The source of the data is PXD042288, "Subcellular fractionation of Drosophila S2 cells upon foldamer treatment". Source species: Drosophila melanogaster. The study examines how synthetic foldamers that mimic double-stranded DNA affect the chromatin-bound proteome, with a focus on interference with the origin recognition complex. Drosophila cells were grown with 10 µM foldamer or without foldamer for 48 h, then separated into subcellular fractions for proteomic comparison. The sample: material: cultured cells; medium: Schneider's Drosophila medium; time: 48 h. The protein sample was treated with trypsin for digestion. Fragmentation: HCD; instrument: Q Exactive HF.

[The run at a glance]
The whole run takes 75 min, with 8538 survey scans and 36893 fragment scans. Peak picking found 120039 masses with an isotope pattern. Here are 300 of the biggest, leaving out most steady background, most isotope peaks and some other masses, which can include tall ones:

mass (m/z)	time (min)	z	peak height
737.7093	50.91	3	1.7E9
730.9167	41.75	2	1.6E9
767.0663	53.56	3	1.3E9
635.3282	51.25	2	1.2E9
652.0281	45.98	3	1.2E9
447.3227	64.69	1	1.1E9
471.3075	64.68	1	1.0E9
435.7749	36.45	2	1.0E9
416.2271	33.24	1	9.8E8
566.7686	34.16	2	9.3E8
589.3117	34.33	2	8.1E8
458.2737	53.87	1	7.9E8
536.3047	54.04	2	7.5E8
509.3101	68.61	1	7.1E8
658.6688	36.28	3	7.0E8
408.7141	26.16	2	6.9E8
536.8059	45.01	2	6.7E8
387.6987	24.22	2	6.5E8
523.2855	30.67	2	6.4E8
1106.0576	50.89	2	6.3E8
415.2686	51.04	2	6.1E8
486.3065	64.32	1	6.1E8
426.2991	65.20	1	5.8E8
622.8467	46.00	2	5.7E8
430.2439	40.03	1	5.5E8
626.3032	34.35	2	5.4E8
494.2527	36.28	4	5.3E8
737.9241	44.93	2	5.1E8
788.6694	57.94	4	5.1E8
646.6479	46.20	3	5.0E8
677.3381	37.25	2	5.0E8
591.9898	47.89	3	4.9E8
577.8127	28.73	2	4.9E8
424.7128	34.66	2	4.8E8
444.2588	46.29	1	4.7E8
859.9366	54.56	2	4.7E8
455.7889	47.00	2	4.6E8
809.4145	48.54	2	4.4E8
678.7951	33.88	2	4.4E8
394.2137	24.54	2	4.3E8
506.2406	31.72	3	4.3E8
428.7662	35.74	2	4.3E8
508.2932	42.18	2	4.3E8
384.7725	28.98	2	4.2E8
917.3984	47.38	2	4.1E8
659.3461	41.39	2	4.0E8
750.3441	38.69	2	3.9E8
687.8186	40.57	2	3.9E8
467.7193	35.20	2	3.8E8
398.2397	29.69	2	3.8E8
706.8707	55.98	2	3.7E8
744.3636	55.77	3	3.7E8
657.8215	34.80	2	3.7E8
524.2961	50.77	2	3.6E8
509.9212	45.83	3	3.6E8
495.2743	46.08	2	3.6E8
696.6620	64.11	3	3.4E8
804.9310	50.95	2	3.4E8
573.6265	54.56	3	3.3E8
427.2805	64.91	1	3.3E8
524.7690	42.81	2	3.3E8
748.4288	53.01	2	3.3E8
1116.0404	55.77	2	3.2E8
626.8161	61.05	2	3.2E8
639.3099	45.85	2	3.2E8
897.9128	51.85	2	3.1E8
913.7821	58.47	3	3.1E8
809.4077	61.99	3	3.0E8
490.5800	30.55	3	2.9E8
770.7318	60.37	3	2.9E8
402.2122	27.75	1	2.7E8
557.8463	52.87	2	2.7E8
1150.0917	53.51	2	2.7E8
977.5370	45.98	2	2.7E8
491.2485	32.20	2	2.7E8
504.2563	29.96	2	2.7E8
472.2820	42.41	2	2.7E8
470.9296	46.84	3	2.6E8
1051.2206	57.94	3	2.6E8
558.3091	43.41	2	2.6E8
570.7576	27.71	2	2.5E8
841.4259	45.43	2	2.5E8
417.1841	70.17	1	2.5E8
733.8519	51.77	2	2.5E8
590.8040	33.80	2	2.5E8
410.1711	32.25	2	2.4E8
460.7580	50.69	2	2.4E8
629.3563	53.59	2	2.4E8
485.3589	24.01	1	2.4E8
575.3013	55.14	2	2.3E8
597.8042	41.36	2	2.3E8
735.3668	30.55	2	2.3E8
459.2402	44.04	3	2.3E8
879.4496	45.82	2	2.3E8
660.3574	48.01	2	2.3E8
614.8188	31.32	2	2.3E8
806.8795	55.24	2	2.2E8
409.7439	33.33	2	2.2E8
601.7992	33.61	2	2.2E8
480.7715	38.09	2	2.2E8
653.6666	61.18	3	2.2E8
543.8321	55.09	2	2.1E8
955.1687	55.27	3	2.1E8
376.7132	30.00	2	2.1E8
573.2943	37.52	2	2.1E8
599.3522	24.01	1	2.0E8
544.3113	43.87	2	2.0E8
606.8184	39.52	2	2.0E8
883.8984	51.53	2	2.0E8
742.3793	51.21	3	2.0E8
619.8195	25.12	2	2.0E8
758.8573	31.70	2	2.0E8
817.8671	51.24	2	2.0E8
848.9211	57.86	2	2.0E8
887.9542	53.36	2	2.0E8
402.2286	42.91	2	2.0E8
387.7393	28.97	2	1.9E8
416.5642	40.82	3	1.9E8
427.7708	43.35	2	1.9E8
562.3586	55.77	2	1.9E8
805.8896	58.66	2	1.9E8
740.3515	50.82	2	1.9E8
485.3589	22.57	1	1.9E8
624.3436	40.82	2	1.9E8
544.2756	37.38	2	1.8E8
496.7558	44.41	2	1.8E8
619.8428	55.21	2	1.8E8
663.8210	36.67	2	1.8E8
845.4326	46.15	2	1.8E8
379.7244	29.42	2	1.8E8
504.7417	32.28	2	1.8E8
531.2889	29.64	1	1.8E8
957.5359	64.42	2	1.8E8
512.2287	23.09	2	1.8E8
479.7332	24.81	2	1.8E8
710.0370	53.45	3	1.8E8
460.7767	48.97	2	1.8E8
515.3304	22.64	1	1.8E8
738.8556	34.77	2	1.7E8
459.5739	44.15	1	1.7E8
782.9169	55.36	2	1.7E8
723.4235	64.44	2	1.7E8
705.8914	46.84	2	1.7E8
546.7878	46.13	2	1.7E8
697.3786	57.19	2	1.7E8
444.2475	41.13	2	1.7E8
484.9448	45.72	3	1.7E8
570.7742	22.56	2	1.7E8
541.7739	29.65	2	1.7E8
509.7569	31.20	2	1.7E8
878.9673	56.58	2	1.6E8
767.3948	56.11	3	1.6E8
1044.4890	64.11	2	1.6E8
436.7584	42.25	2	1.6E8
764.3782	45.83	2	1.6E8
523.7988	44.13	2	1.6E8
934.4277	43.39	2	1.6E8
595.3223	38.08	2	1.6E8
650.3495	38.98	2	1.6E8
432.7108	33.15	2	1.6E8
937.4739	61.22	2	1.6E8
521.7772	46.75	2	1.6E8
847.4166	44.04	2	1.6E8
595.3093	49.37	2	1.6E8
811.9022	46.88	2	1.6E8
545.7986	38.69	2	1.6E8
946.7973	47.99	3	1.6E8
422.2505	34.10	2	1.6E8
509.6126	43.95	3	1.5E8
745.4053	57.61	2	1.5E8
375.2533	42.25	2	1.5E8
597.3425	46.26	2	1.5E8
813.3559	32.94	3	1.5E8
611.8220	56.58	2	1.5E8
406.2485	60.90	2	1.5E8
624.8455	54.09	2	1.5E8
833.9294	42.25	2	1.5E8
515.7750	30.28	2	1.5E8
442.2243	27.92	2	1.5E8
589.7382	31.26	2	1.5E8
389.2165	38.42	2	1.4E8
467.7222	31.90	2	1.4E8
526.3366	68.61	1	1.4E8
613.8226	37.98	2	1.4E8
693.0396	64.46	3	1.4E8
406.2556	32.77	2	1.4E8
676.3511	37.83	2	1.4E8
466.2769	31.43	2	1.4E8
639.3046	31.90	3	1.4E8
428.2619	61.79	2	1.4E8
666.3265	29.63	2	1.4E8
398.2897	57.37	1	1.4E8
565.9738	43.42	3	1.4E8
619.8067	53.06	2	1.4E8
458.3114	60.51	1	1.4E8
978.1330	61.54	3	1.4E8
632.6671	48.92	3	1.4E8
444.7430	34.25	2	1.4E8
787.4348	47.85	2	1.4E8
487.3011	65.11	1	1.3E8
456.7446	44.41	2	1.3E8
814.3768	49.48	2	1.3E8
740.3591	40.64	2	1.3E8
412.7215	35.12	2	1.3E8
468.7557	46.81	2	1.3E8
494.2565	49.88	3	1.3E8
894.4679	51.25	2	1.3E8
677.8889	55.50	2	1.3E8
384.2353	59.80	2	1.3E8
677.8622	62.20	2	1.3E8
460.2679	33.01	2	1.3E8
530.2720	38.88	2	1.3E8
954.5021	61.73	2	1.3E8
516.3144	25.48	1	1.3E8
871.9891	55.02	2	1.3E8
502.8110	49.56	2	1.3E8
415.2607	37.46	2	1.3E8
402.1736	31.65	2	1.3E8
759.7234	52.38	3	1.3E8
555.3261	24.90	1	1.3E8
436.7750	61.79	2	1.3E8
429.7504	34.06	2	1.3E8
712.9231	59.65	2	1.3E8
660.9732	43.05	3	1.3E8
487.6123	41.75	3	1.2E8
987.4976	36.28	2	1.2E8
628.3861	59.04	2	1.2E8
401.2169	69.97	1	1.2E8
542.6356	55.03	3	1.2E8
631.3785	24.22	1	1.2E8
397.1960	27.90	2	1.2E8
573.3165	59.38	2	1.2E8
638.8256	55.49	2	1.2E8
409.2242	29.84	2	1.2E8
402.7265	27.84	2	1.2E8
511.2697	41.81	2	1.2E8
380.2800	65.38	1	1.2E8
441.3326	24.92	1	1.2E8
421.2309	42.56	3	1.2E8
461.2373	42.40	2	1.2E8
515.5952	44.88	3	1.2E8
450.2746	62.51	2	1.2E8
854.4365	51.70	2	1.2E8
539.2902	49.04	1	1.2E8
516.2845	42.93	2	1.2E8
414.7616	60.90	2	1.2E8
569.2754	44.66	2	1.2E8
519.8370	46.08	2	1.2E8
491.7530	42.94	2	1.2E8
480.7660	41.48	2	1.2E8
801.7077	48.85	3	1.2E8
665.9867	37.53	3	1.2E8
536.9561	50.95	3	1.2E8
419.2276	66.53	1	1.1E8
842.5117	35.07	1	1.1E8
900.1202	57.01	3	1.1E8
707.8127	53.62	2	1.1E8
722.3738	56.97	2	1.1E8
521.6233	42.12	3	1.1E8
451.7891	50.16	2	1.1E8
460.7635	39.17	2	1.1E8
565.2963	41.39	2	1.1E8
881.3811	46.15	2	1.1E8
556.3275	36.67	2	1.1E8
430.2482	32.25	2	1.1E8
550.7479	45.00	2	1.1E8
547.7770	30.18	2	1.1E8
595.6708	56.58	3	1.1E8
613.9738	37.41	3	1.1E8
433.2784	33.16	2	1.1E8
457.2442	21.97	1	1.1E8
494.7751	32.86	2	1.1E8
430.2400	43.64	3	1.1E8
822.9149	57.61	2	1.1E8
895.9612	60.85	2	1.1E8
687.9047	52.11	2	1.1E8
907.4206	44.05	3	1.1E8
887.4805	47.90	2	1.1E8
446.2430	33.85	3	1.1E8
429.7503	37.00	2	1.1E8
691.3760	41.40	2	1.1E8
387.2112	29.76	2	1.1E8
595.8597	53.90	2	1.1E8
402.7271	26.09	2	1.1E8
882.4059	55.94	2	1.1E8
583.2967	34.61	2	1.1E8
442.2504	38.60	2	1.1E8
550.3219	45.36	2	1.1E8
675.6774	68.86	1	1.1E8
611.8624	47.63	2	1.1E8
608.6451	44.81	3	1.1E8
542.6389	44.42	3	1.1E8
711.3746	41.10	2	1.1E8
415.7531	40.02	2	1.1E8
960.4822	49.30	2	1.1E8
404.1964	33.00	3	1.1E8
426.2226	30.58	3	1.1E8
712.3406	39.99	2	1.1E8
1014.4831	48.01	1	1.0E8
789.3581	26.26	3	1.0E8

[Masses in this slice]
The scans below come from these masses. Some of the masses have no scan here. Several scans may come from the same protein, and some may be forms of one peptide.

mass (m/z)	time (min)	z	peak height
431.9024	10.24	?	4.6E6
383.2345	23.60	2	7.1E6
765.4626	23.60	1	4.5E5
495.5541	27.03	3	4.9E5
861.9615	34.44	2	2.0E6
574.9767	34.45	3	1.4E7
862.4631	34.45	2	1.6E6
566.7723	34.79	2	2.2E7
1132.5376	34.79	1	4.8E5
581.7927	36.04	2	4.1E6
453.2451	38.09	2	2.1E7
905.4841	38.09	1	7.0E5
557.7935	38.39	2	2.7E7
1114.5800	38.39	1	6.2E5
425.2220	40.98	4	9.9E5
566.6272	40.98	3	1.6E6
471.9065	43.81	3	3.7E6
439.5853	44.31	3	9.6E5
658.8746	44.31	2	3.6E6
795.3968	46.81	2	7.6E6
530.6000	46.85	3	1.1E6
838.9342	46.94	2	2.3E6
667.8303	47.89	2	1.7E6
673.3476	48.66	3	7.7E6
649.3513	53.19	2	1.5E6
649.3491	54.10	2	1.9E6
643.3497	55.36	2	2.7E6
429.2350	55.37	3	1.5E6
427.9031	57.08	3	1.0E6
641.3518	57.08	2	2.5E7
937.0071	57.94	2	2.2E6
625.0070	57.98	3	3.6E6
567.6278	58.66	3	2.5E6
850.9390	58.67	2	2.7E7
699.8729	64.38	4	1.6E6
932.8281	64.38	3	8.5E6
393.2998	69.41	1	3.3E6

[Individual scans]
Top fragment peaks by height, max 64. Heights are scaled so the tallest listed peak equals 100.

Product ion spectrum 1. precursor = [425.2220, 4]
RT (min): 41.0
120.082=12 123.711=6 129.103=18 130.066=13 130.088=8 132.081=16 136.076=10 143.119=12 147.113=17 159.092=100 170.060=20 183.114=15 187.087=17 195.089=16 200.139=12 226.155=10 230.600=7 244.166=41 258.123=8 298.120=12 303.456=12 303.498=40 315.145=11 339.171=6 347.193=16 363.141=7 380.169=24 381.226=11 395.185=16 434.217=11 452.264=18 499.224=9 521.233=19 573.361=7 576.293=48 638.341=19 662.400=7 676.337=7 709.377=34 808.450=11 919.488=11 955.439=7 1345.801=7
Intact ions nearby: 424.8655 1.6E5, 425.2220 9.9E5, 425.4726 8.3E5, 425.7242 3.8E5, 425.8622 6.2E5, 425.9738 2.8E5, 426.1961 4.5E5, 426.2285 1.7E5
Annotation:
ion	m/z
y1 +K	147.113
y2 +P	244.166
y3 +H	381.226
y4 +A	452.264
y5 +W	638.341
y6 +A	709.377
y7 +V	808.450
b2 +GH	195.089
b4 +QG	380.169
b6 +PV	576.293
y1-H2O	129.103
y1-NH3	130.088
y2-H2O	226.155
y8-NH3	919.488
b4-NH3	363.141
b5-NH3 2+	230.600
internal AW	258.123
internal WQ	315.145
internal WAH	395.185
imm. W	159.092
Proposed sequence: GHQGPVWQVAWAHPK
Confidence: almost certain, 99%
Source protein: Protein SEC13 homolog (Sec13, Q9V3J4)

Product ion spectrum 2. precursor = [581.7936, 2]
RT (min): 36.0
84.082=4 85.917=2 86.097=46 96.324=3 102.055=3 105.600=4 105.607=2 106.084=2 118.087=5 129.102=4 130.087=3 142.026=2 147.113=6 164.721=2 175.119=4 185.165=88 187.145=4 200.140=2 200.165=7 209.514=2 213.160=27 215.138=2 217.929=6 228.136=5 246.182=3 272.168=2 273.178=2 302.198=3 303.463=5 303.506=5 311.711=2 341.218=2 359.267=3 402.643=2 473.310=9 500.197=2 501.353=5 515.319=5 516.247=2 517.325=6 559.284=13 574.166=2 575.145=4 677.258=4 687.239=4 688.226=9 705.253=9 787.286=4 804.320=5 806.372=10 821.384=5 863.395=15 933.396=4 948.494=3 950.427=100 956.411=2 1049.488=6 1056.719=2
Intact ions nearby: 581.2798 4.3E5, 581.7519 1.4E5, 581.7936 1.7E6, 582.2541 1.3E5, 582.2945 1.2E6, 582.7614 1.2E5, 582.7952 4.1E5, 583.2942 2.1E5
Annotation:
ion	m/z
y1 +K	147.113
y2 +V	246.182
y3 +L	359.267
y4 +N	473.310
y7 +GC[+58.0055]D	806.372
y8 +G	863.395
y9 +S	950.427
y10 +V	1049.488
b2 +LV	213.160
b8	804.320
y1-H2O	129.102
y1-NH3	130.087
y9-NH3	933.396
y10-H2O 2+	516.247
a2	185.165
internal NL-CO	200.140
internal NL	228.136
imm. K-NH3	84.082
imm. L/I	86.097
Proposed sequence: LVSGGC[+58.0055]DNLVK
Confidence: highly likely, 90%
Source protein: Protein SEC13 homolog (Sec13, Q9V3J4)

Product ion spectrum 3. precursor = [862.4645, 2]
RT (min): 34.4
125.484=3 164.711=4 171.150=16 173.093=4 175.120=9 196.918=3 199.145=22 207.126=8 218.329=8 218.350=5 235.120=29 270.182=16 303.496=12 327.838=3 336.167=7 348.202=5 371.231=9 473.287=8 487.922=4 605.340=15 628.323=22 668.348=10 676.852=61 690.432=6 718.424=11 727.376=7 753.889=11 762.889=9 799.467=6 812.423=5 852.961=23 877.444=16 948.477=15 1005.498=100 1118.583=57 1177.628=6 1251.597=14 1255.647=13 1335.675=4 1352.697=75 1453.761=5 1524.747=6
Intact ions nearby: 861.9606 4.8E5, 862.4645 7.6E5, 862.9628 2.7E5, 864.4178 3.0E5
Annotation:
ion	m/z
y1 +R	175.120
y4 +AQV	473.287
y8	877.444
y9 +A	948.477
y10 +G	1005.498
y11 +L	1118.583
y12 +H	1255.647
y12 2+	628.323
y13 +P	1352.697
y13 2+	676.852
y14 +T	1453.761
y14 2+	727.376
y15 2+ +A	762.889
y16 2+ +V	812.423
b2 +VV	199.145
b3 +A	270.182
b4 +T	371.231
b6 +PH	605.340
b7 +L	718.424
y13-NH3	1335.675
y13-NH3 2+	668.348
y15-H2O 2+	753.889
a2	171.150
a7	690.432
p-H2O 2+	852.961
internal AT	173.093
internal PH-CO	207.126
internal PH	235.120
internal TPH	336.167
internal PHL	348.202
Proposed sequence: VVATPHLGASTSEAQVR with an M+1 precursor
Confidence: almost certain, 99%
Source protein: GH03305p (Phgdh, Q9VKI8)

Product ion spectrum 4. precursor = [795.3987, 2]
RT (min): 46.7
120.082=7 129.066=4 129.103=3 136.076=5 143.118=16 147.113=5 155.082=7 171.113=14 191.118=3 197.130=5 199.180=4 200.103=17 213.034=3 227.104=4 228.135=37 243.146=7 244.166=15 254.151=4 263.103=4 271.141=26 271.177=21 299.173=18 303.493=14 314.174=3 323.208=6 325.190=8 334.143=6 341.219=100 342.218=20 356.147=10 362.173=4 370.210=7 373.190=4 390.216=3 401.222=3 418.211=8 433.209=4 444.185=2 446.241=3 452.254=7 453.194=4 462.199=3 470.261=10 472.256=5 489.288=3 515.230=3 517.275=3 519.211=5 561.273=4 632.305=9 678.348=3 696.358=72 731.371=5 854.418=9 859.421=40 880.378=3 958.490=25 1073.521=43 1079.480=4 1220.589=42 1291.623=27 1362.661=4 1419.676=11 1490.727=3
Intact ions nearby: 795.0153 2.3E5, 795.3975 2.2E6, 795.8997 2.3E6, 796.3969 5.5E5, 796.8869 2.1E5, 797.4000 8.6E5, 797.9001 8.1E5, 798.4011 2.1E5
Annotation:
ion	m/z
y1 +K	147.113
y2 +P	244.166
y3 +P	341.219
y4 +E	470.261
y6 +PE	696.358
y7 +Y	859.421
y8 +V	958.490
y9 +D	1073.521
y10 +F	1220.589
y11 +A	1291.623
y12 +A	1362.661
y13 +G	1419.676
y14 +A	1490.727
b2 +VA	171.113
b3 +G	228.135
b4 +A	299.173
b5 +A	370.210
b6 +F	517.275
b7 +D	632.305
b8 +V	731.371
y1-H2O	129.103
y3-H2O	323.208
y4-H2O	452.254
y6-H2O	678.348
a2	143.118
a4	271.177
internal AG	129.066
internal AGA	200.103
internal PE	227.104
internal FD	263.103
internal AGAA	271.141
internal AFD	334.143
internal PEE	356.147
internal FDV	362.173
internal AFDV	433.209
internal YPEE	519.211
imm. F	120.082
imm. Y	136.076
Proposed sequence: VAGAAFDVYPEEPPK
Confidence: almost certain, 99%
Source protein: GH03305p (Phgdh, Q9VKI8)

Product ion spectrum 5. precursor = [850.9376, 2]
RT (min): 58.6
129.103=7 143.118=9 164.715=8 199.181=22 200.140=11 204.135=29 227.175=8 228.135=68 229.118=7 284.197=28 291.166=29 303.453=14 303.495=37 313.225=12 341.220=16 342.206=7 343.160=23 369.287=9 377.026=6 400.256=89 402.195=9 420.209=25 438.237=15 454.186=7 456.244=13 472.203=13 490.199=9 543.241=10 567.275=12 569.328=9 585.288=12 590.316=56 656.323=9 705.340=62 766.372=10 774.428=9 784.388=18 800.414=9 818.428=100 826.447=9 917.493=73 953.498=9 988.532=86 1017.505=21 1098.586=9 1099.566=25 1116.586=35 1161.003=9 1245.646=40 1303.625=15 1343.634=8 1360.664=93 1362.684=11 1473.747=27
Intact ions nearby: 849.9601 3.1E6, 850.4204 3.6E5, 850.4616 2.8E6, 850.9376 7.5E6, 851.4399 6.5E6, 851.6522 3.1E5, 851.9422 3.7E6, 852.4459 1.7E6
Annotation:
ion	m/z
y2 +GK	204.135
y3 +S	291.166
y4 +E	420.209
y6 +GL	590.316
y7 +D	705.340
y8 +L	818.428
y9 +V	917.493
y10 +A	988.532
y11 +Q	1116.586
y12 +E	1245.646
y13 +D	1360.664
y14 +I	1473.747
b3 +GGI	228.135
b4 +I	341.220
b5 +D	456.244
b6 +E	585.288
b8 +QA	784.388
y1-H2O	129.103
y4-H2O	402.195
y8-H2O	800.414
y11-H2O	1098.586
y11-NH3	1099.566
y13-NH3	1343.634
b5-H2O	438.237
b6-H2O	567.275
b8-H2O	766.372
a3	200.140
a4	313.225
internal II-CO	199.181
internal II	227.175
internal ID	229.118
internal GII	284.197
Proposed sequence: GGIIDEQAVLDGLESGK
Confidence: almost certain, 99%
Source protein: GH03305p (Phgdh, Q9VKI8)

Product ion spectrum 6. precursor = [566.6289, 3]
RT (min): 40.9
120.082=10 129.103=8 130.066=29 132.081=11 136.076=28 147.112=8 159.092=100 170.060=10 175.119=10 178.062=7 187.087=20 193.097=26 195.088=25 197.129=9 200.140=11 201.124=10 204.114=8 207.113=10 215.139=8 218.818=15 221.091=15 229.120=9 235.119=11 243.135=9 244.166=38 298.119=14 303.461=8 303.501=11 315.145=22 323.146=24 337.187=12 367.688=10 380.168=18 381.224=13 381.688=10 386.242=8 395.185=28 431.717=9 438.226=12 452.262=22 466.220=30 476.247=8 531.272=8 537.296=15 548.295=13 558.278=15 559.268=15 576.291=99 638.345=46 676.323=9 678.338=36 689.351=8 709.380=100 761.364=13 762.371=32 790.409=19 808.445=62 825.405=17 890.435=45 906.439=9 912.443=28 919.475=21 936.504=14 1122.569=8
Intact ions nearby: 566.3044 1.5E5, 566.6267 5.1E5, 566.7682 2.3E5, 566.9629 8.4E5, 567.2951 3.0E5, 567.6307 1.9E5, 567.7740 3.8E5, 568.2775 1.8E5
The same neutral mass as scan 1, at another charge and at about the same time. The peaks in common include scan 1's b6, y1, y2, y3, y4, y5, y6 and y7.
Annotation:
ion	m/z
y1 +K	147.112
y2 +P	244.166
y3 +H	381.224
y4 +A	452.262
y5 +W	638.345
y6 +A	709.380
y7 +V	808.445
y8 +Q	936.504
y9 +W	1122.569
b2 +GH	195.088
b3 +Q	323.146
b4 +G	380.168
b6 +PV	576.291
b7 +W	762.371
b7 2+	381.688
b8 +Q	890.435
y1-H2O	129.103
y8-NH3	919.475
b6-H2O	558.278
b6-NH3	559.268
a6	548.295
internal PV	197.129
internal HP	235.119
internal WQ	315.145
internal WAH	395.185
internal AWAH	466.220
imm. W	159.092
Proposed sequence: GHQGPVWQVAWAHPK
Confidence: almost certain, 99%
Source protein: Protein SEC13 homolog (Sec13, Q9V3J4)

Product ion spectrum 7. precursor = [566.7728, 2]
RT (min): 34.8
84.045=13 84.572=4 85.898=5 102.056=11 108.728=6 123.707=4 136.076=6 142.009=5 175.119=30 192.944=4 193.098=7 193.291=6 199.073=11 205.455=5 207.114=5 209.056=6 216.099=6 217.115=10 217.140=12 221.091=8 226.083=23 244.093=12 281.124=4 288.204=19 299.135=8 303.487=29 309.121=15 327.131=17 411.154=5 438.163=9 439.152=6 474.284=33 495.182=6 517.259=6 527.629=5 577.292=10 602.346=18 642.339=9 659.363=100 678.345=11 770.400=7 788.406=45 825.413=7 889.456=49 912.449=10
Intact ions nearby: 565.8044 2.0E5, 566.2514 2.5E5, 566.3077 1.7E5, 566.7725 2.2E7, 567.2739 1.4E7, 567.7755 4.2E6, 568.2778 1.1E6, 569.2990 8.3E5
Annotation:
ion	m/z
y1 +R	175.119
y2 +I	288.204
y3 +W	474.284
y4 +Q	602.346
y5 +G	659.363
y6 +E	788.406
y7 +T	889.456
b2 +EN	244.093
y5-NH3	642.339
y6-H2O	770.400
b2-H2O	226.083
b3-H2O	327.131
a1	102.056
a2	216.099
imm. E-H2O	84.045
Proposed sequence: ENTEGQWIR
Confidence: almost certain, 99%
Source protein: Protein SEC13 homolog (Sec13, Q9V3J4)
Likely co-fragmented peptide: GYSFTTTAER (2+, m/z 566.77): b2 221.091, y5 577.292, y6 678.345, y7 825.413, y8 912.449

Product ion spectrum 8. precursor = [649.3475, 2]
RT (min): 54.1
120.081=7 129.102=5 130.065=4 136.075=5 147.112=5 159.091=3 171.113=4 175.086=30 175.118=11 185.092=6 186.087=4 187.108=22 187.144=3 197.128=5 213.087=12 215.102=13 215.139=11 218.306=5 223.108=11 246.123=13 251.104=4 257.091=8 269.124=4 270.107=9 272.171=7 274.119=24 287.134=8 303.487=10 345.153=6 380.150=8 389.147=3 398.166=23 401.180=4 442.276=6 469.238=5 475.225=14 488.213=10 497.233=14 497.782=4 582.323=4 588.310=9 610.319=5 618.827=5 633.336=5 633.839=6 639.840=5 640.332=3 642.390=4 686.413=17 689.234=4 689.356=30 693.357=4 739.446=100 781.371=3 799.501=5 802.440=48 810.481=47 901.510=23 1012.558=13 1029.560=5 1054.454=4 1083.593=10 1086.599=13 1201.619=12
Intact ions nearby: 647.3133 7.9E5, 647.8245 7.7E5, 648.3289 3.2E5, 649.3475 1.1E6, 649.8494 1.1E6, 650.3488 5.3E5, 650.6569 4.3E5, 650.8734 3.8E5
Annotation:
ion	m/z
y1 +R	175.118
y2 +P	272.171
y4 +GL	442.276
y6 +SI	642.390
y7 +P	739.446
y8 +A	810.481
y9 +W[+15.9949]	1012.558
y10 +A	1083.593
b2 +DV	215.102
b4 +AW[+15.9949]	488.213
a2	187.108
internal AW[+15.9949]A	345.153
imm. W	159.091
Proposed sequence: DVAW[+15.9949]APSIGLPR
Confidence: highly likely, 90%
Source protein: Protein SEC13 homolog (Sec13, Q9V3J4)

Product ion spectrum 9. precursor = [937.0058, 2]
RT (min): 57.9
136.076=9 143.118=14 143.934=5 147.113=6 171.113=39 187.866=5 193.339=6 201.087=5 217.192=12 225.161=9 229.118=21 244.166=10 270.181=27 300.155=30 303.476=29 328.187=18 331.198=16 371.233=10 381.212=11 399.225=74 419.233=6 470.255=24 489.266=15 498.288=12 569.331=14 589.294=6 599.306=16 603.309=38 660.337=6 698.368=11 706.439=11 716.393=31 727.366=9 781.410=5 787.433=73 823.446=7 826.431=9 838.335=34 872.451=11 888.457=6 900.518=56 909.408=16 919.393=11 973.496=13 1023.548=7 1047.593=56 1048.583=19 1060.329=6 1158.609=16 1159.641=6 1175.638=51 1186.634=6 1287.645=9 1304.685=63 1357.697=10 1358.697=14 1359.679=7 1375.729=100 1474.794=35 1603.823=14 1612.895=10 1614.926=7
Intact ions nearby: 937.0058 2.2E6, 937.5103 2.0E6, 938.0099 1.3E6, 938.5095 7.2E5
Annotation:
ion	m/z
y1 +K	147.113
y2 +P	244.166
y3 +S	331.198
y5 +GT	489.266
y6 +N	603.309
y7 +L	716.393
y8 +A	787.433
y9 +I	900.518
y10 +F	1047.593
y11 +Q	1175.638
y12 +E	1304.685
y13 +A	1375.729
y14 +V	1474.794
y15 +E	1603.823
b2 +VA	171.113
b3 +V	270.181
b4 +E	399.225
b5 +V	498.288
b6 +A	569.331
b7 +E	698.368
b8 +Q	826.431
b9 +F	973.496
y11-NH3	1158.609
y12-NH3	1287.645
y13-H2O	1357.697
y13-NH3	1358.697
b4-H2O	381.212
a2	143.118
internal AE	201.087
internal VE	229.118
internal AVE	300.155
internal VEV	328.187
Proposed sequence: VAVEVAEQFIALNGTSPK
Confidence: almost certain, 99%
Source protein: GH03305p (Phgdh, Q9VKI8)

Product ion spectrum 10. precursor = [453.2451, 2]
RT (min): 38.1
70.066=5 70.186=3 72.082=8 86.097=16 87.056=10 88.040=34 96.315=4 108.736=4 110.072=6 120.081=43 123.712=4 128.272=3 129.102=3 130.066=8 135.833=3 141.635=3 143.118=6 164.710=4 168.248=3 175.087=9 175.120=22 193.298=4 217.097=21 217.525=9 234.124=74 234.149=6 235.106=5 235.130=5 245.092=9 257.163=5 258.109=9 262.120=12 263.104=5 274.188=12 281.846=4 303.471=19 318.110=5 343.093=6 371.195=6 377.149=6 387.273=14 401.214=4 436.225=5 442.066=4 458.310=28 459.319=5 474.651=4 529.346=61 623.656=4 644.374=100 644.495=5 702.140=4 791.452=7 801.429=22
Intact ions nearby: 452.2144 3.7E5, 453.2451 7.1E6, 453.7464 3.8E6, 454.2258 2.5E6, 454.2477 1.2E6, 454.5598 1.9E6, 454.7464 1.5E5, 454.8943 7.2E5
Annotation:
ion	m/z
y1 +R	175.120
y2 +V	274.188
y3 +I	387.273
y4 +A	458.310
y5 +A	529.346
y6 +D	644.374
b2 +NF	262.120
b3 +D	377.149
y2-NH3	257.163
b2-NH3	245.092
a1	87.056
a2	234.124
internal DAA	258.109
internal FD	263.104
internal DAAI	371.195
imm. V	72.082
imm. L/I	86.097
imm. D	88.040
imm. F	120.081
a2 isotope	235.130
Proposed sequence: NFDAAIVR
Confidence: almost certain, 99%
Source protein: GH03305p (Phgdh, Q9VKI8)

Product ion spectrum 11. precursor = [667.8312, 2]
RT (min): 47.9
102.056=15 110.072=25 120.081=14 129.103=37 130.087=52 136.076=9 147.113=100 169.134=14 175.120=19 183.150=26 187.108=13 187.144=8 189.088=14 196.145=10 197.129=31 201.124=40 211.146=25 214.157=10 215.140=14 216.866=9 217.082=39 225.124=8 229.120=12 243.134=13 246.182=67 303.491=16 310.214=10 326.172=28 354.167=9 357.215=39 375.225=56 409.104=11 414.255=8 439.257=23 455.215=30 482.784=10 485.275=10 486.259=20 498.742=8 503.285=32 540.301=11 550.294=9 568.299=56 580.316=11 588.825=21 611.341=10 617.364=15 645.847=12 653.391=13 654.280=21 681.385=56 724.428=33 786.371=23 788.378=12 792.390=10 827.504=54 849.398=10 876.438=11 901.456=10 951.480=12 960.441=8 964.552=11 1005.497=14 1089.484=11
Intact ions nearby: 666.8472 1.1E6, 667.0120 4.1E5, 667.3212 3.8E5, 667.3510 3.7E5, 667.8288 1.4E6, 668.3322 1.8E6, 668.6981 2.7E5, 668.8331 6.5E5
Annotation:
ion	m/z
y1 +K	147.113
y2 +V	246.182
y3 +E	375.225
y4 +Q	503.285
y5 +C[+47.9847]	654.280
b2 +LP	211.146
b3 +V	310.214
b4 +E	439.257
b5 +E	568.299
b6 +L	681.385
b8 +C[+47.9847]Q	960.441
b9 +E	1089.484
y1-H2O	129.103
y1-NH3	130.087
y3-H2O	357.215
y4-H2O	485.275
y4-NH3	486.259
b5-H2O	550.294
a2	183.150
a5	540.301
a6	653.391
internal PV-CO	169.134
internal PV	197.129
internal VE-CO	201.124
internal EL-CO	215.140
internal EL-H2O	225.124
internal VE	229.120
internal EL	243.134
internal PVE	326.172
internal C[+47.9847]QE	409.104
internal PVEE	455.215
imm. E	102.056
Proposed sequence: LPVEELC[+47.9847]QEVK
Confidence: less likely, 35%
Source protein: GH03305p (Phgdh, Q9VKI8), if the peptide is right

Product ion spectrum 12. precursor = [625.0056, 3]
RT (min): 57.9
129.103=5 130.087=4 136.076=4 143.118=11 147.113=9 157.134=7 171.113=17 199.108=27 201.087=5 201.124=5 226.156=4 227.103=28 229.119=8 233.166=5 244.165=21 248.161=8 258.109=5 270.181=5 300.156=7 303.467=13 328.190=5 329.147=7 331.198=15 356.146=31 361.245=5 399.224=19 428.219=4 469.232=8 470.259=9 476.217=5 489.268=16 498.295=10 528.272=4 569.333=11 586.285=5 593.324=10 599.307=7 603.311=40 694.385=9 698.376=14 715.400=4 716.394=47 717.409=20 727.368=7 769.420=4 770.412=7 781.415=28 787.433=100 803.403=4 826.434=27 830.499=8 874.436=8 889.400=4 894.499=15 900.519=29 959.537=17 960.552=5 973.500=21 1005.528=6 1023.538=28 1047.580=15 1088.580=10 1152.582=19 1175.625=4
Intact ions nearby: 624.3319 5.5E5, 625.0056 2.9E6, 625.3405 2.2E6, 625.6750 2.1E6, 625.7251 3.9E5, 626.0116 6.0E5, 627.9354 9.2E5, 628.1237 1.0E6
The same neutral mass as scan 9, at another charge and at about the same time. Shared peaks include scan 9's y2, y3, y5, y6, y7, y8, y9 and y10.
Annotation:
ion	m/z
y1 +K	147.113
y2 +P	244.165
y3 +S	331.198
y5 +GT	489.268
y6 +N	603.311
y7 +L	716.394
y8 +A	787.433
y9 +I	900.519
y10 +F	1047.580
b2 +VA	171.113
b3 +V	270.181
b4 +E	399.224
b5 +V	498.295
b6 +A	569.333
b7 +E	698.376
b8 +Q	826.434
b9 +F	973.500
y1-H2O	129.103
y1-NH3	130.087
y2-H2O	226.156
y6-NH3	586.285
y8-H2O	769.420
y8-NH3	770.412
a2	143.118
internal AE	201.087
internal VE-CO	201.124
internal VE	229.119
internal EQ	258.109
internal AVE	300.156
internal VEV	328.190
internal AEQ	329.147
internal AEQF	476.217
Proposed sequence: VAVEVAEQFIALNGTSPK
Confidence: almost certain, 99%
Source protein: GH03305p (Phgdh, Q9VKI8)

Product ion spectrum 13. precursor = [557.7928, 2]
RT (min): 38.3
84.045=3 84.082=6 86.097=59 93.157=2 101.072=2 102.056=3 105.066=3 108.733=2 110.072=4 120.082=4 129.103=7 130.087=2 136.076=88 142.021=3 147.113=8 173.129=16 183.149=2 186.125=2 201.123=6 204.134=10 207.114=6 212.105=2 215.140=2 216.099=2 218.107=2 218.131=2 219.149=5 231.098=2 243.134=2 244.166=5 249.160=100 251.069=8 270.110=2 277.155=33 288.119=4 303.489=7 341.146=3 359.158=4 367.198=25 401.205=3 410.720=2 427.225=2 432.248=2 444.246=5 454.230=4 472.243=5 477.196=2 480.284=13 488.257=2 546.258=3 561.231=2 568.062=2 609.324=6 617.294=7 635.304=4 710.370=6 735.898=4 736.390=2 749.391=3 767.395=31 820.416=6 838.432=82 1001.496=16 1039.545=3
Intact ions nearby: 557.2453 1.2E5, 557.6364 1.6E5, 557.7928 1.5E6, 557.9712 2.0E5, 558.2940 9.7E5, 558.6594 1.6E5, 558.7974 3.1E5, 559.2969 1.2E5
Annotation:
ion	m/z
y1 +K	147.113
y2 +G	204.134
y3 +Y	367.198
y4 +L	480.284
y5 +E	609.324
y6 +T	710.370
y7 +G	767.395
y8 +A	838.432
y9 +Y	1001.496
b2 +LY	277.155
b6	635.304
y1-H2O	129.103
y1-NH3	130.087
y2-H2O	186.125
y8-H2O	820.416
b6-H2O	617.294
a2	249.160
internal EL-CO	215.140
internal TE	231.098
internal EL	243.134
internal GTE-H2O	270.110
internal GTE	288.119
internal AGTE	359.158
internal GTEL	401.205
imm. E-H2O	84.045
imm. K-NH3	84.082
imm. L/I	86.097
imm. E	102.056
imm. Y	136.076
Proposed sequence: LYAGTELYGK
Confidence: almost certain, 99%
Source protein: GH03305p (Phgdh, Q9VKI8)

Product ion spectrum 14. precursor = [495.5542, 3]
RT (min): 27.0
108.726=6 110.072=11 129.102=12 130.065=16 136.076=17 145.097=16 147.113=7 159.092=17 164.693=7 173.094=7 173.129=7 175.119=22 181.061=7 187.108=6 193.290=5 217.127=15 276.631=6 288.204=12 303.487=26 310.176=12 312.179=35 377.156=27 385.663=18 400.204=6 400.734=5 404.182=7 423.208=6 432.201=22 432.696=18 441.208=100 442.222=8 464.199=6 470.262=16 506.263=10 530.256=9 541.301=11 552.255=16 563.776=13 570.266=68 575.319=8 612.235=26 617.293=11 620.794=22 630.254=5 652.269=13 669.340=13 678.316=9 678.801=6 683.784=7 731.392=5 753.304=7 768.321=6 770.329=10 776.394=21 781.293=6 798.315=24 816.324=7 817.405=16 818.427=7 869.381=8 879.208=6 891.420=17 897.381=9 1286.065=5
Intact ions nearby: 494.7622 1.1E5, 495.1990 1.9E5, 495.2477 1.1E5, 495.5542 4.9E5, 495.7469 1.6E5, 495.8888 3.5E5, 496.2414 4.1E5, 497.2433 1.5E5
Annotation:
ion	m/z
y1 +R	175.119
y2 +H	312.179
y4 +EE	570.266
y5 +V	669.340
y7 2+ +RW	506.263
y8 2+ +D	563.776
y9 2+ +N	620.794
y10 2+ +D	678.316
b5	630.254
b6 +W	816.324
y3-H2O	423.208
y4-H2O	552.255
y4-H2O 2+	276.631
b5-H2O	612.235
b6-H2O	798.315
b7-H2O	897.381
imm. H	110.072
imm. W	159.092
Proposed sequence: EDNDRWVEEHR
Confidence: almost certain, 99%
Source protein: Protein SEC13 homolog (Sec13, Q9V3J4)

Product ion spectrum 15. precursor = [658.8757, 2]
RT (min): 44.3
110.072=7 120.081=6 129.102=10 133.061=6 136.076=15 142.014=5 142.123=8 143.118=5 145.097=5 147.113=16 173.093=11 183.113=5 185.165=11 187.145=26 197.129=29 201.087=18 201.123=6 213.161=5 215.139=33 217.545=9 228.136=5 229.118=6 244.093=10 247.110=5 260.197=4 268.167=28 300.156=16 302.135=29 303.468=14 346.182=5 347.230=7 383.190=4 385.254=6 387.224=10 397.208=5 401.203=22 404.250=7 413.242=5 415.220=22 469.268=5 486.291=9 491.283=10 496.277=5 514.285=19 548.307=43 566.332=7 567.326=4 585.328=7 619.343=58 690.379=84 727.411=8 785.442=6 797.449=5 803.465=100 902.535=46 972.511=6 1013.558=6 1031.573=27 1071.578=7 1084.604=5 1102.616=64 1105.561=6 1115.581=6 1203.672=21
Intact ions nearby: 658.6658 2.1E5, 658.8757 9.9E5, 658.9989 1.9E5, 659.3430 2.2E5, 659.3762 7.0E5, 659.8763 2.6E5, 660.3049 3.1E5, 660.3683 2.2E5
Annotation:
ion	m/z
y1 +K	147.113
y2 +L	260.197
y3 +S	347.230
y4 +G	404.250
y5 +S	491.283
y6 +G	548.307
y7 +A	619.343
y8 +A	690.379
y9 +L	803.465
y10 +V	902.535
y11 +E	1031.573
y12 +A	1102.616
y13 +T	1203.672
b2 +IT	215.139
b4 +AE	415.220
b5 +V	514.285
y1-H2O	129.102
y4-NH3	387.224
y11-H2O	1013.558
y12-H2O	1084.604
b2-H2O	197.129
b3-H2O	268.167
b4-H2O	397.208
b5-H2O	496.277
a2	187.145
a5	486.291
internal TA-CO	145.097
internal TA	173.093
internal SL-H2O	183.113
internal VL-CO	185.165
internal AE	201.087
internal SL	201.123
internal VL	213.161
internal EV	229.118
internal AEV	300.156
internal TAE	302.135
internal TAEV	401.203
internal AEVL	413.242
Proposed sequence: ITAEVLAAGSGSLK
Confidence: almost certain, 99%
Source protein: GH03305p (Phgdh, Q9VKI8)

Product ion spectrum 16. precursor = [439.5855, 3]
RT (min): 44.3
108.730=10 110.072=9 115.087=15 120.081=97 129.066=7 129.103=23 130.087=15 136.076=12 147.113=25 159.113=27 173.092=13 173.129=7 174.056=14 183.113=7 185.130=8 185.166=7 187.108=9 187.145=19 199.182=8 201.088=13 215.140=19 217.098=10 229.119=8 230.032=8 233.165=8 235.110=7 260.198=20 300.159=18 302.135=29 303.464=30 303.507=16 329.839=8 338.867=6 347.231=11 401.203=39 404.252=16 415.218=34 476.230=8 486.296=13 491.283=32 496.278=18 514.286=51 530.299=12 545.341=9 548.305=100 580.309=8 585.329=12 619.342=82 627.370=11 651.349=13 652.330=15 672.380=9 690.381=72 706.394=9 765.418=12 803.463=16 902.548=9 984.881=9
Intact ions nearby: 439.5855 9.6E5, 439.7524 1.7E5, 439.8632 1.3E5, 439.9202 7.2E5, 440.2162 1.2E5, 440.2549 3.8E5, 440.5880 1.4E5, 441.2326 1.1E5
The same neutral mass as scan 15, in a different charge state and at about the same time. Recurring here: scan 15's y2, y3, y4, y5, y6, y7, y8 and y9.
Annotation:
ion	m/z
y1 +K	147.113
y2 +L	260.198
y3 +S	347.231
y4 +G	404.252
y5 +S	491.283
y6 +G	548.305
y7 +A	619.342
y8 +A	690.381
y9 +L	803.463
b2 +IT	215.140
b4 +AE	415.218
b5 +V	514.286
b6 +L	627.370
y1-H2O	129.103
y1-NH3	130.087
y6-H2O	530.299
b5-H2O	496.278
a2	187.145
a5	486.296
internal AG	129.066
internal TA	173.092
internal LA	185.130
internal AE	201.088
internal EV	229.119
internal AEV	300.159
internal TAE	302.135
internal TAEV	401.203
Proposed sequence: ITAEVLAAGSGSLK
Confidence: almost certain, 99%
Source protein: GH03305p (Phgdh, Q9VKI8)

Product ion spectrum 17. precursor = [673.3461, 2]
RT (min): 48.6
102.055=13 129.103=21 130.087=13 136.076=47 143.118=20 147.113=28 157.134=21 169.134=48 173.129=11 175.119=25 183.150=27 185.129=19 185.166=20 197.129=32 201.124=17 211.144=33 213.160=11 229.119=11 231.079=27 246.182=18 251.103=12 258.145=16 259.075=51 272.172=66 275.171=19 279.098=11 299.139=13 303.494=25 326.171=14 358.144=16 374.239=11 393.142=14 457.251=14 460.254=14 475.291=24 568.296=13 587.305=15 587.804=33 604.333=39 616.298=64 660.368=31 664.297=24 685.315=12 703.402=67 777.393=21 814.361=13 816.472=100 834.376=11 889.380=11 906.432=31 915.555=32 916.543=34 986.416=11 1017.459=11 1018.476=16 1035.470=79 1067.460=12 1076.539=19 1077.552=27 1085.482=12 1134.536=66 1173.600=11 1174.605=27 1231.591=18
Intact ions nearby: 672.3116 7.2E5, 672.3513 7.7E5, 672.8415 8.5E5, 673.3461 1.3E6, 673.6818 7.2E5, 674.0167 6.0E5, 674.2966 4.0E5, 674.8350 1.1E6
Annotation:
ion	m/z
y1 +K	147.113
y2 +V	246.182
y5 +C[+58.0055]QE	664.297
y7 +EL	906.432
y8 +E	1035.470
y9 +V	1134.536
y10 +P	1231.591
y10 2+	616.298
b2 +LP	211.144
b5 +VEE	568.296
y1-H2O	129.103
y1-NH3	130.087
y8-H2O	1017.459
a2	183.150
internal PVE	326.171
imm. E	102.055
Proposed sequence: LPVEELC[+58.0055]QEVK with an M+1 precursor
Confidence: highly likely, 90%
Source protein: GH03305p (Phgdh, Q9VKI8)

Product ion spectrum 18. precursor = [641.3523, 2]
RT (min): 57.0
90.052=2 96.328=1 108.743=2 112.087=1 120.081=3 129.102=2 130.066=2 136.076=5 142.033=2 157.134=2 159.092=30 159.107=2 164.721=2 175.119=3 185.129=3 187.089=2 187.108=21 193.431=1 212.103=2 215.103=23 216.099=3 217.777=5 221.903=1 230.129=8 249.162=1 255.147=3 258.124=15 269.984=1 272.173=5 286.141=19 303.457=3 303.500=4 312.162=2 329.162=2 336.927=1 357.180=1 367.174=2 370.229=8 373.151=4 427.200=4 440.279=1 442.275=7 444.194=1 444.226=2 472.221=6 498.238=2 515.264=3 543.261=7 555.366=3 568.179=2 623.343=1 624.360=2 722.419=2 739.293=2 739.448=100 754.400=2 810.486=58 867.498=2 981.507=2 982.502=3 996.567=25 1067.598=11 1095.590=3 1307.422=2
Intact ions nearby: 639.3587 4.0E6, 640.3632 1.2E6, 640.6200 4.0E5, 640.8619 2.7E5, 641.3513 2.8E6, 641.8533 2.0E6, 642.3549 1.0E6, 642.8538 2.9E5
Against scan 8, the neutral mass is about 15.99 Da lighter. Recurring here: that scan's b2, y1, y2, y4, y7 and y8. Shifted by that mass: scan 8's b4 to 472.221, y9 to 996.567, y10 to 1067.598.
Annotation:
ion	m/z
y1 +R	175.119
y2 +P	272.173
y4 +GL	442.275
y5 +I	555.366
y7 +PS	739.448
y7 2+	370.229
y8 +A	810.486
y9 +W	996.567
y10 +A	1067.598
b2 +DV	215.103
b3 +A	286.141
b4 +W	472.221
b5 +A	543.261
y2-NH3	255.147
y7-NH3	722.419
a2	187.108
a4	444.226
a5	515.264
internal AW-CO	230.129
internal AW	258.124
internal AWA	329.162
imm. R-NH3	112.087
imm. W	159.092
Proposed sequence: DVAWAPSIGLPR
Confidence: almost certain, 99%
Source protein: Protein SEC13 homolog (Sec13, Q9V3J4)

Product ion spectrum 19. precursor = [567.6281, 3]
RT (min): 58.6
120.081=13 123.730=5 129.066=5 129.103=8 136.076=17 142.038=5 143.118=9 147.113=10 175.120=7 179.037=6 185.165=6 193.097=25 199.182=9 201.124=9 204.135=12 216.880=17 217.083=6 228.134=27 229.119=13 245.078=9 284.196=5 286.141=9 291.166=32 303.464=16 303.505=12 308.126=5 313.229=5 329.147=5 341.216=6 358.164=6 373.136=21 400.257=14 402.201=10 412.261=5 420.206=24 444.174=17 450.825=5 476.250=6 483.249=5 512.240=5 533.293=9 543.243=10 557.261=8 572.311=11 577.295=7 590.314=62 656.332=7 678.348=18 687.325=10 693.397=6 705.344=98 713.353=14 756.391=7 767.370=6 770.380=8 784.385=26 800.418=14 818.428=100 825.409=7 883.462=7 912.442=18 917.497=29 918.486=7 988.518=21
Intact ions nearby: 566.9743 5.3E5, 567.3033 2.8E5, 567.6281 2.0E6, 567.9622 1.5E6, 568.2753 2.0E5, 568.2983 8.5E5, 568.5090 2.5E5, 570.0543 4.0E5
The same neutral mass as scan 5, at another charge and at about the same time. Shared peaks include scan 5's y2, y3, y4, y6, y7, y8, y9 and y10.
Annotation:
ion	m/z
y1 +K	147.113
y2 +G	204.135
y3 +S	291.166
y4 +E	420.206
y5 +L	533.293
y6 +G	590.314
y7 +D	705.344
y8 +L	818.428
y9 +V	917.497
y10 +A	988.518
b3 +GGI	228.134
b4 +I	341.216
b7 +DEQ	713.353
b8 +A	784.385
b9 +V	883.462
y1-H2O	129.103
y4-H2O	402.201
y6-H2O	572.311
y7-H2O	687.325
y8-H2O	800.418
b8-NH3	767.370
a8	756.391
internal ID-CO	201.124
internal ES	217.083
internal ID	229.119
internal DE	245.078
internal GII	284.196
internal LDG	286.141
internal EQA	329.147
internal IDE	358.164
internal DEQ	373.136
internal DEQA	444.174
Proposed sequence: GGIIDEQAVLDGLESGK
Confidence: almost certain, 99%
Source protein: GH03305p (Phgdh, Q9VKI8)

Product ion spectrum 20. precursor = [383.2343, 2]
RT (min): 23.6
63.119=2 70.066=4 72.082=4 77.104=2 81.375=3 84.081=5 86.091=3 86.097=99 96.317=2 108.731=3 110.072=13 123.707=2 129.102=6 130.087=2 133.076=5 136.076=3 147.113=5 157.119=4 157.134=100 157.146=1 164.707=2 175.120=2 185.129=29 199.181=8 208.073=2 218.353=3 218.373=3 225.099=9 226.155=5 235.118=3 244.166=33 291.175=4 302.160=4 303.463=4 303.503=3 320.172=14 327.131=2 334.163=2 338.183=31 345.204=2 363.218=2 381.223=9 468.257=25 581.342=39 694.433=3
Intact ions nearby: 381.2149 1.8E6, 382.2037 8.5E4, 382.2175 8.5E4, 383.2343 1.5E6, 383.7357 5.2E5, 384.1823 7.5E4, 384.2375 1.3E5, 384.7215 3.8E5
Annotation:
ion	m/z
y1 +K	147.113
y2 +P	244.166
y3 +H	381.223
y4 +S	468.257
y5 +I	581.342
y5 2+	291.175
y6 +L	694.433
b2 +AL	185.129
y1-H2O	129.102
y1-NH3	130.087
y2-H2O	226.155
a2	157.134
internal SH	225.099
internal HP	235.118
internal ISH-H2O	320.172
internal ISH	338.183
imm. P	70.066
imm. K-NH3	84.081
imm. L/I	86.097
imm. H	110.072
Proposed sequence: ALISHPK
Confidence: almost certain, 99%
Source protein: GH03305p (Phgdh, Q9VKI8)

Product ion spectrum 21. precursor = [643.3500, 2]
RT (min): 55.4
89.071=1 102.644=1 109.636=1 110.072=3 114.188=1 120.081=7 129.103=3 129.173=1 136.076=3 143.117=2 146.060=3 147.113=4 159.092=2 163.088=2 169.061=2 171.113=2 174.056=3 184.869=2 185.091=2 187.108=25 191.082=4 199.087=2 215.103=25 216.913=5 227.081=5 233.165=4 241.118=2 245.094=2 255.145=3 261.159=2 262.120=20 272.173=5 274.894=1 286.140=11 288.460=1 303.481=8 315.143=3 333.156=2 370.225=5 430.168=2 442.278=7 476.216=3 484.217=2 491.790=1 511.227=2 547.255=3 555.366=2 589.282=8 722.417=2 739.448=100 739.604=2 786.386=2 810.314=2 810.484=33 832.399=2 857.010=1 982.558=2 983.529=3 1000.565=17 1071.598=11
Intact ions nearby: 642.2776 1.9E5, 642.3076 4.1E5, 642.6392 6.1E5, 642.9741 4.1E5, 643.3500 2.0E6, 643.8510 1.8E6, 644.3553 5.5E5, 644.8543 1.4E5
Relative to scan 18, this peptide measures about 4.00 Da heavier. The peaks in common include scan 18's b2, b3, y2, y4, y5, y7, y7 2+ and y8. Shifted by that mass: that scan's b4 to 476.216, b5 to 547.255, y9 to 1000.565, y10 to 1071.598.
Annotation:
ion	m/z
y2 +PR	272.173
y4 +GL	442.278
y5 +I	555.366
y7 +PS	739.448
y7 2+	370.225
y8 +A	810.484
y9 +W[+3.9949]	1000.565
y10 +A	1071.598
b2 +DV	215.103
b3 +A	286.140
b4 +W[+3.9949]	476.216
b5 +A	547.255
y2-NH3	255.145
y7-NH3	722.417
y9-H2O	982.558
y9-NH3	983.529
a2	187.108
internal VA-CO	143.117
internal VA	171.113
internal PS	185.091
internal AW[+3.9949]	262.120
internal AW[+3.9949]A	333.156
imm. W	159.092
Proposed sequence: DVAW[+3.9949]APSIGLPR
Confidence: highly likely, 90%
Source protein: Protein SEC13 homolog (Sec13, Q9V3J4)

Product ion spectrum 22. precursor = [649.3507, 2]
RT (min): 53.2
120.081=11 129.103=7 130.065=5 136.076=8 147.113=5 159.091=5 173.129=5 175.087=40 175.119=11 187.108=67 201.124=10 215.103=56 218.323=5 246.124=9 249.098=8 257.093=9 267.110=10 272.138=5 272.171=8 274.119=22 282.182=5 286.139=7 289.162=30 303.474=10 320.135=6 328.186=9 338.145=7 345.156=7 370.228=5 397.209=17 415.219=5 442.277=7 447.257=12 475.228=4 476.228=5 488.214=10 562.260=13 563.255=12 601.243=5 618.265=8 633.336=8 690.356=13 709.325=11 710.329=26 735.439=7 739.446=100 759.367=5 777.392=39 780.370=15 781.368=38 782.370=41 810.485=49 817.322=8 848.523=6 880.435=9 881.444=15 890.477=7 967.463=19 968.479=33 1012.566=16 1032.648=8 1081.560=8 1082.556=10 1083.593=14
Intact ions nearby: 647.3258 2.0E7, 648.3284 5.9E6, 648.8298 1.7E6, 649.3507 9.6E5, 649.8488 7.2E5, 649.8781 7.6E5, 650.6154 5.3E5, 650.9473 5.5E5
Same precursor as scan 8. The peaks in common include that scan's b4, y1, y2, y4, y7, y8, y9 and y10.
Annotation:
ion	m/z
y1 +R	175.119
y2 +P	272.171
y4 +GL	442.277
y7 +PSI	739.446
y7 2+	370.228
y8 +A	810.485
y9 +W[+15.9949]	1012.566
y10 +A	1083.593
b2 +DV	215.103
b3 +A	286.139
b4 +W[+15.9949]	488.214
a2	187.108
internal AW[+15.9949]A	345.156
imm. W	159.091
Proposed sequence: DVAW[+15.9949]APSIGLPR
Confidence: highly likely, 90%
Source protein: Protein SEC13 homolog (Sec13, Q9V3J4)

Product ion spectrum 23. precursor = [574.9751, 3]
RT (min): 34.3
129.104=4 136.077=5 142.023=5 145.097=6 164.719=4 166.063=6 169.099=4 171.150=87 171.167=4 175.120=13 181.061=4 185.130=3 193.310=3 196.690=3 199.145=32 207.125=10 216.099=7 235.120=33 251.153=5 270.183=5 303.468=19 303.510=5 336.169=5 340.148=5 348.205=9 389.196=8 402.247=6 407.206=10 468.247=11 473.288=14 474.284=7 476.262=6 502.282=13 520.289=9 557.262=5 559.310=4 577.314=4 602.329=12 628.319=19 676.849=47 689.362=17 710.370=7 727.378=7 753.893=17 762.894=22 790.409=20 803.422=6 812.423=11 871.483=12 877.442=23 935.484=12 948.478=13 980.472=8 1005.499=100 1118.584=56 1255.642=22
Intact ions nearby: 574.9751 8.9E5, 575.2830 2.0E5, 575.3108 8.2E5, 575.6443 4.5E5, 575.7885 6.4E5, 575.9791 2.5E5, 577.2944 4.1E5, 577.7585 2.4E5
Annotation:
ion	m/z
y1 +R	175.120
y3 +QV	402.247
y4 +A	473.288
y5 +E	602.329
y6 +S	689.362
y7 +T	790.409
y8 +S	877.442
y9 +A	948.478
y10 +G	1005.499
y11 +L	1118.584
y12 +H	1255.642
y12 2+	628.319
y13 2+ +P	676.849
y14 2+ +T	727.378
y15 2+ +A	762.894
y16 2+ +V	812.423
b2 +VV	199.145
b3 +A	270.183
y15-H2O 2+	753.893
y16-H2O 2+	803.422
a2	171.150
internal PH-CO	207.125
internal GAS	216.099
internal PH	235.120
internal HL	251.153
internal TPH	336.169
internal PHL	348.205
internal ATPH	407.206
internal PHLGA	476.262
Proposed sequence: VVATPHLGASTSEAQVR
Confidence: almost certain, 99%
Source protein: GH03305p (Phgdh, Q9VKI8)

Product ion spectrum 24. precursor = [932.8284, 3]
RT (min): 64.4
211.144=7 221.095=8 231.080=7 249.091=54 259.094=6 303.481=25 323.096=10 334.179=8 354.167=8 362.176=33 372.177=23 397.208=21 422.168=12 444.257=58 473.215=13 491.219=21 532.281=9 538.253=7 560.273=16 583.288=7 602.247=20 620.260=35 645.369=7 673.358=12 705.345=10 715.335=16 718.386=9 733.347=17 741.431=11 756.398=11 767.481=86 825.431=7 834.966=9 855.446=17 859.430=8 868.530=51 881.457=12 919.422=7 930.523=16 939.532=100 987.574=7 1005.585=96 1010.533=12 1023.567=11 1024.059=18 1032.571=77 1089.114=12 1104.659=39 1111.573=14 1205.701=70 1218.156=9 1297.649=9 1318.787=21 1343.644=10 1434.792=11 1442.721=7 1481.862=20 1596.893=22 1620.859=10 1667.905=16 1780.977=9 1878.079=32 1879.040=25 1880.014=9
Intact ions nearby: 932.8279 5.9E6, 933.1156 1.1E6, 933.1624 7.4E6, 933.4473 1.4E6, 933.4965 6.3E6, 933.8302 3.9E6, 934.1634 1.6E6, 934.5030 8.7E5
Annotation:
ion	m/z
y4	444.257
y7 +PLI	767.481
y8 +T	868.530
y9 +H	1005.585
y10 +V	1104.659
y11 +T	1205.701
y12 +I	1318.787
y13 +Y	1481.862
y13 2+	741.431
y14 +D	1596.893
y15 +A	1667.905
y17 2+ +PL	939.532
y18 2+ +W	1032.571
y19 2+ +I	1089.114
y21 2+ +EE	1218.156
b2 +M[+15.9949]T	249.091
b3 +L	362.176
b4 +E	491.219
b5 +E	620.260
b6 +I	733.347
b7 +W	919.422
y9-H2O	987.574
y17-H2O 2+	930.523
y18-H2O 2+	1023.567
y18-NH3 2+	1024.059
b2-H2O	231.080
b5-H2O	602.247
b6-H2O	715.335
b19-H2O 2+	1111.573
a2	221.095
a3	334.179
internal PL	211.144
internal EE	259.094
internal LEE-H2O	354.167
internal LEE	372.177
internal PLAD	397.208
internal PLADY	560.273
internal PLADYI	673.358
Proposed sequence: M[+15.9949]TLEEIWPLADYITVHTPLIPATR
Confidence: almost certain, 99%
Source protein: GH03305p (Phgdh, Q9VKI8)

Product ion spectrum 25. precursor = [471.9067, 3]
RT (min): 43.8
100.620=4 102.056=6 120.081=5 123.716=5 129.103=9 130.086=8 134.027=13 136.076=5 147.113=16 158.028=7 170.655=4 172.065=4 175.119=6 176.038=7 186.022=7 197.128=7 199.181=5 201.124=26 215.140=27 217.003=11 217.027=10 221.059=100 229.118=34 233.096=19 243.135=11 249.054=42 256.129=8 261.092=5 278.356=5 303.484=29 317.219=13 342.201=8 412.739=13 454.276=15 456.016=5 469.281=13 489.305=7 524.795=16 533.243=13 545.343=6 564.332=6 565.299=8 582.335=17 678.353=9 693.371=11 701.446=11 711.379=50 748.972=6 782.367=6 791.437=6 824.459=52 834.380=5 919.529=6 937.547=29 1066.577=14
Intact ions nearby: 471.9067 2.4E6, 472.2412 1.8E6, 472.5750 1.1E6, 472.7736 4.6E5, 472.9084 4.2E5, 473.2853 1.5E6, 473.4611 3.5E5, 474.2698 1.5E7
Annotation:
ion	m/z
y1 +K	147.113
y3 +GI	317.219
y4 +H	454.276
y5 +Q	582.335
y6 +E	711.379
y7 +L	824.459
y7 2+	412.739
y8 +L	937.547
y8 2+	469.281
y9 +E	1066.577
b2 +SC[+58.0055]	249.054
y1-H2O	129.103
y1-NH3	130.086
y6-H2O	693.371
y8-H2O	919.529
y9-H2O 2+	524.795
a2	221.059
internal VE-CO	201.124
internal EL-CO	215.140
internal VE	229.118
internal C[+58.0055]V-CO	233.096
internal EL	243.135
internal C[+58.0055]V	261.092
internal VEL	342.201
imm. E	102.056
Proposed sequence: SC[+58.0055]VELLEQHGIK
Confidence: highly likely, 90%
Source protein: GH03305p (Phgdh, Q9VKI8)

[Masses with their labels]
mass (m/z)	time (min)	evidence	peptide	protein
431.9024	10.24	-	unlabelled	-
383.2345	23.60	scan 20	ALISHPK	Phgdh
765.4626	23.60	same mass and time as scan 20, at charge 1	ALISHPK	Phgdh
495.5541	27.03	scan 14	EDNDRWVEEHR	Sec13
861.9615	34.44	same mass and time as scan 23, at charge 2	VVATPHLGASTSEAQVR	Phgdh
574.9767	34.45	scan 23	VVATPHLGASTSEAQVR	Phgdh
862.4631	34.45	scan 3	VVATPHLGASTSEAQVR with an M+1 precursor	Phgdh
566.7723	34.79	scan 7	ENTEGQWIR	Sec13
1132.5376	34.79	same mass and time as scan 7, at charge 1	ENTEGQWIR	Sec13
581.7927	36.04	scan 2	LVSGGC[+58.0055]DNLVK	Sec13
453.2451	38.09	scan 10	NFDAAIVR	Phgdh
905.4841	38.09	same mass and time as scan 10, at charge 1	NFDAAIVR	Phgdh
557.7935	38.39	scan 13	LYAGTELYGK	Phgdh
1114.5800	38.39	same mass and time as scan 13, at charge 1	LYAGTELYGK	Phgdh
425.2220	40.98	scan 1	GHQGPVWQVAWAHPK	Sec13
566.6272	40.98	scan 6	GHQGPVWQVAWAHPK	Sec13
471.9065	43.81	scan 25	SC[+58.0055]VELLEQHGIK	Phgdh
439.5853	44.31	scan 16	ITAEVLAAGSGSLK	Phgdh
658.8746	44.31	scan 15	ITAEVLAAGSGSLK	Phgdh
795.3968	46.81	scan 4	VAGAAFDVYPEEPPK	Phgdh
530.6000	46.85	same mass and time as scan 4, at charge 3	VAGAAFDVYPEEPPK	Phgdh
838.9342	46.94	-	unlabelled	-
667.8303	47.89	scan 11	LPVEELC[+47.9847]QEVK (only a guess)	Phgdh, if the peptide is right
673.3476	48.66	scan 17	LPVEELC[+58.0055]QEVK with an M+1 precursor	Phgdh
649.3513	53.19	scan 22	DVAW[+15.9949]APSIGLPR	Sec13
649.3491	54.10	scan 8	DVAW[+15.9949]APSIGLPR	Sec13
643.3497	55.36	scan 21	DVAW[+3.9949]APSIGLPR	Sec13
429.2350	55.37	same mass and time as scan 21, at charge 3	DVAW[+3.9949]APSIGLPR	Sec13
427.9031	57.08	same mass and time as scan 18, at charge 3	DVAWAPSIGLPR	Sec13
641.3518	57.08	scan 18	DVAWAPSIGLPR	Sec13
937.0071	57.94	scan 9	VAVEVAEQFIALNGTSPK	Phgdh
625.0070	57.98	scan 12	VAVEVAEQFIALNGTSPK	Phgdh
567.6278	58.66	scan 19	GGIIDEQAVLDGLESGK	Phgdh
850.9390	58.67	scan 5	GGIIDEQAVLDGLESGK	Phgdh
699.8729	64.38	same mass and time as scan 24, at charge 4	M[+15.9949]TLEEIWPLADYITVHTPLIPATR	Phgdh
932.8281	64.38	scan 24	M[+15.9949]TLEEIWPLADYITVHTPLIPATR	Phgdh
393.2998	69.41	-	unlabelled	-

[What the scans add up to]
- Scans 1, 2, 6, 7, 8, 14, 18, 21 and 22: 5 peptides of Protein SEC13 homolog (Sec13, Q9V3J4). These scans cover residues 54-68, 183-193, 197-207, 217-228 and 290-298 of its 356 residues.
- Scans 3, 4, 5, 9, 10, 12, 13, 15, 16, 17, 19, 20, 23, 24 and 25: 11 peptides of GH03305p (Phgdh, Q9VKI8). These scans cover residues 17-28, 35-53, 58-71, 137-146, 191-214, 237-268 and 274-315 of its 332 residues. Scan 11 may belong here too.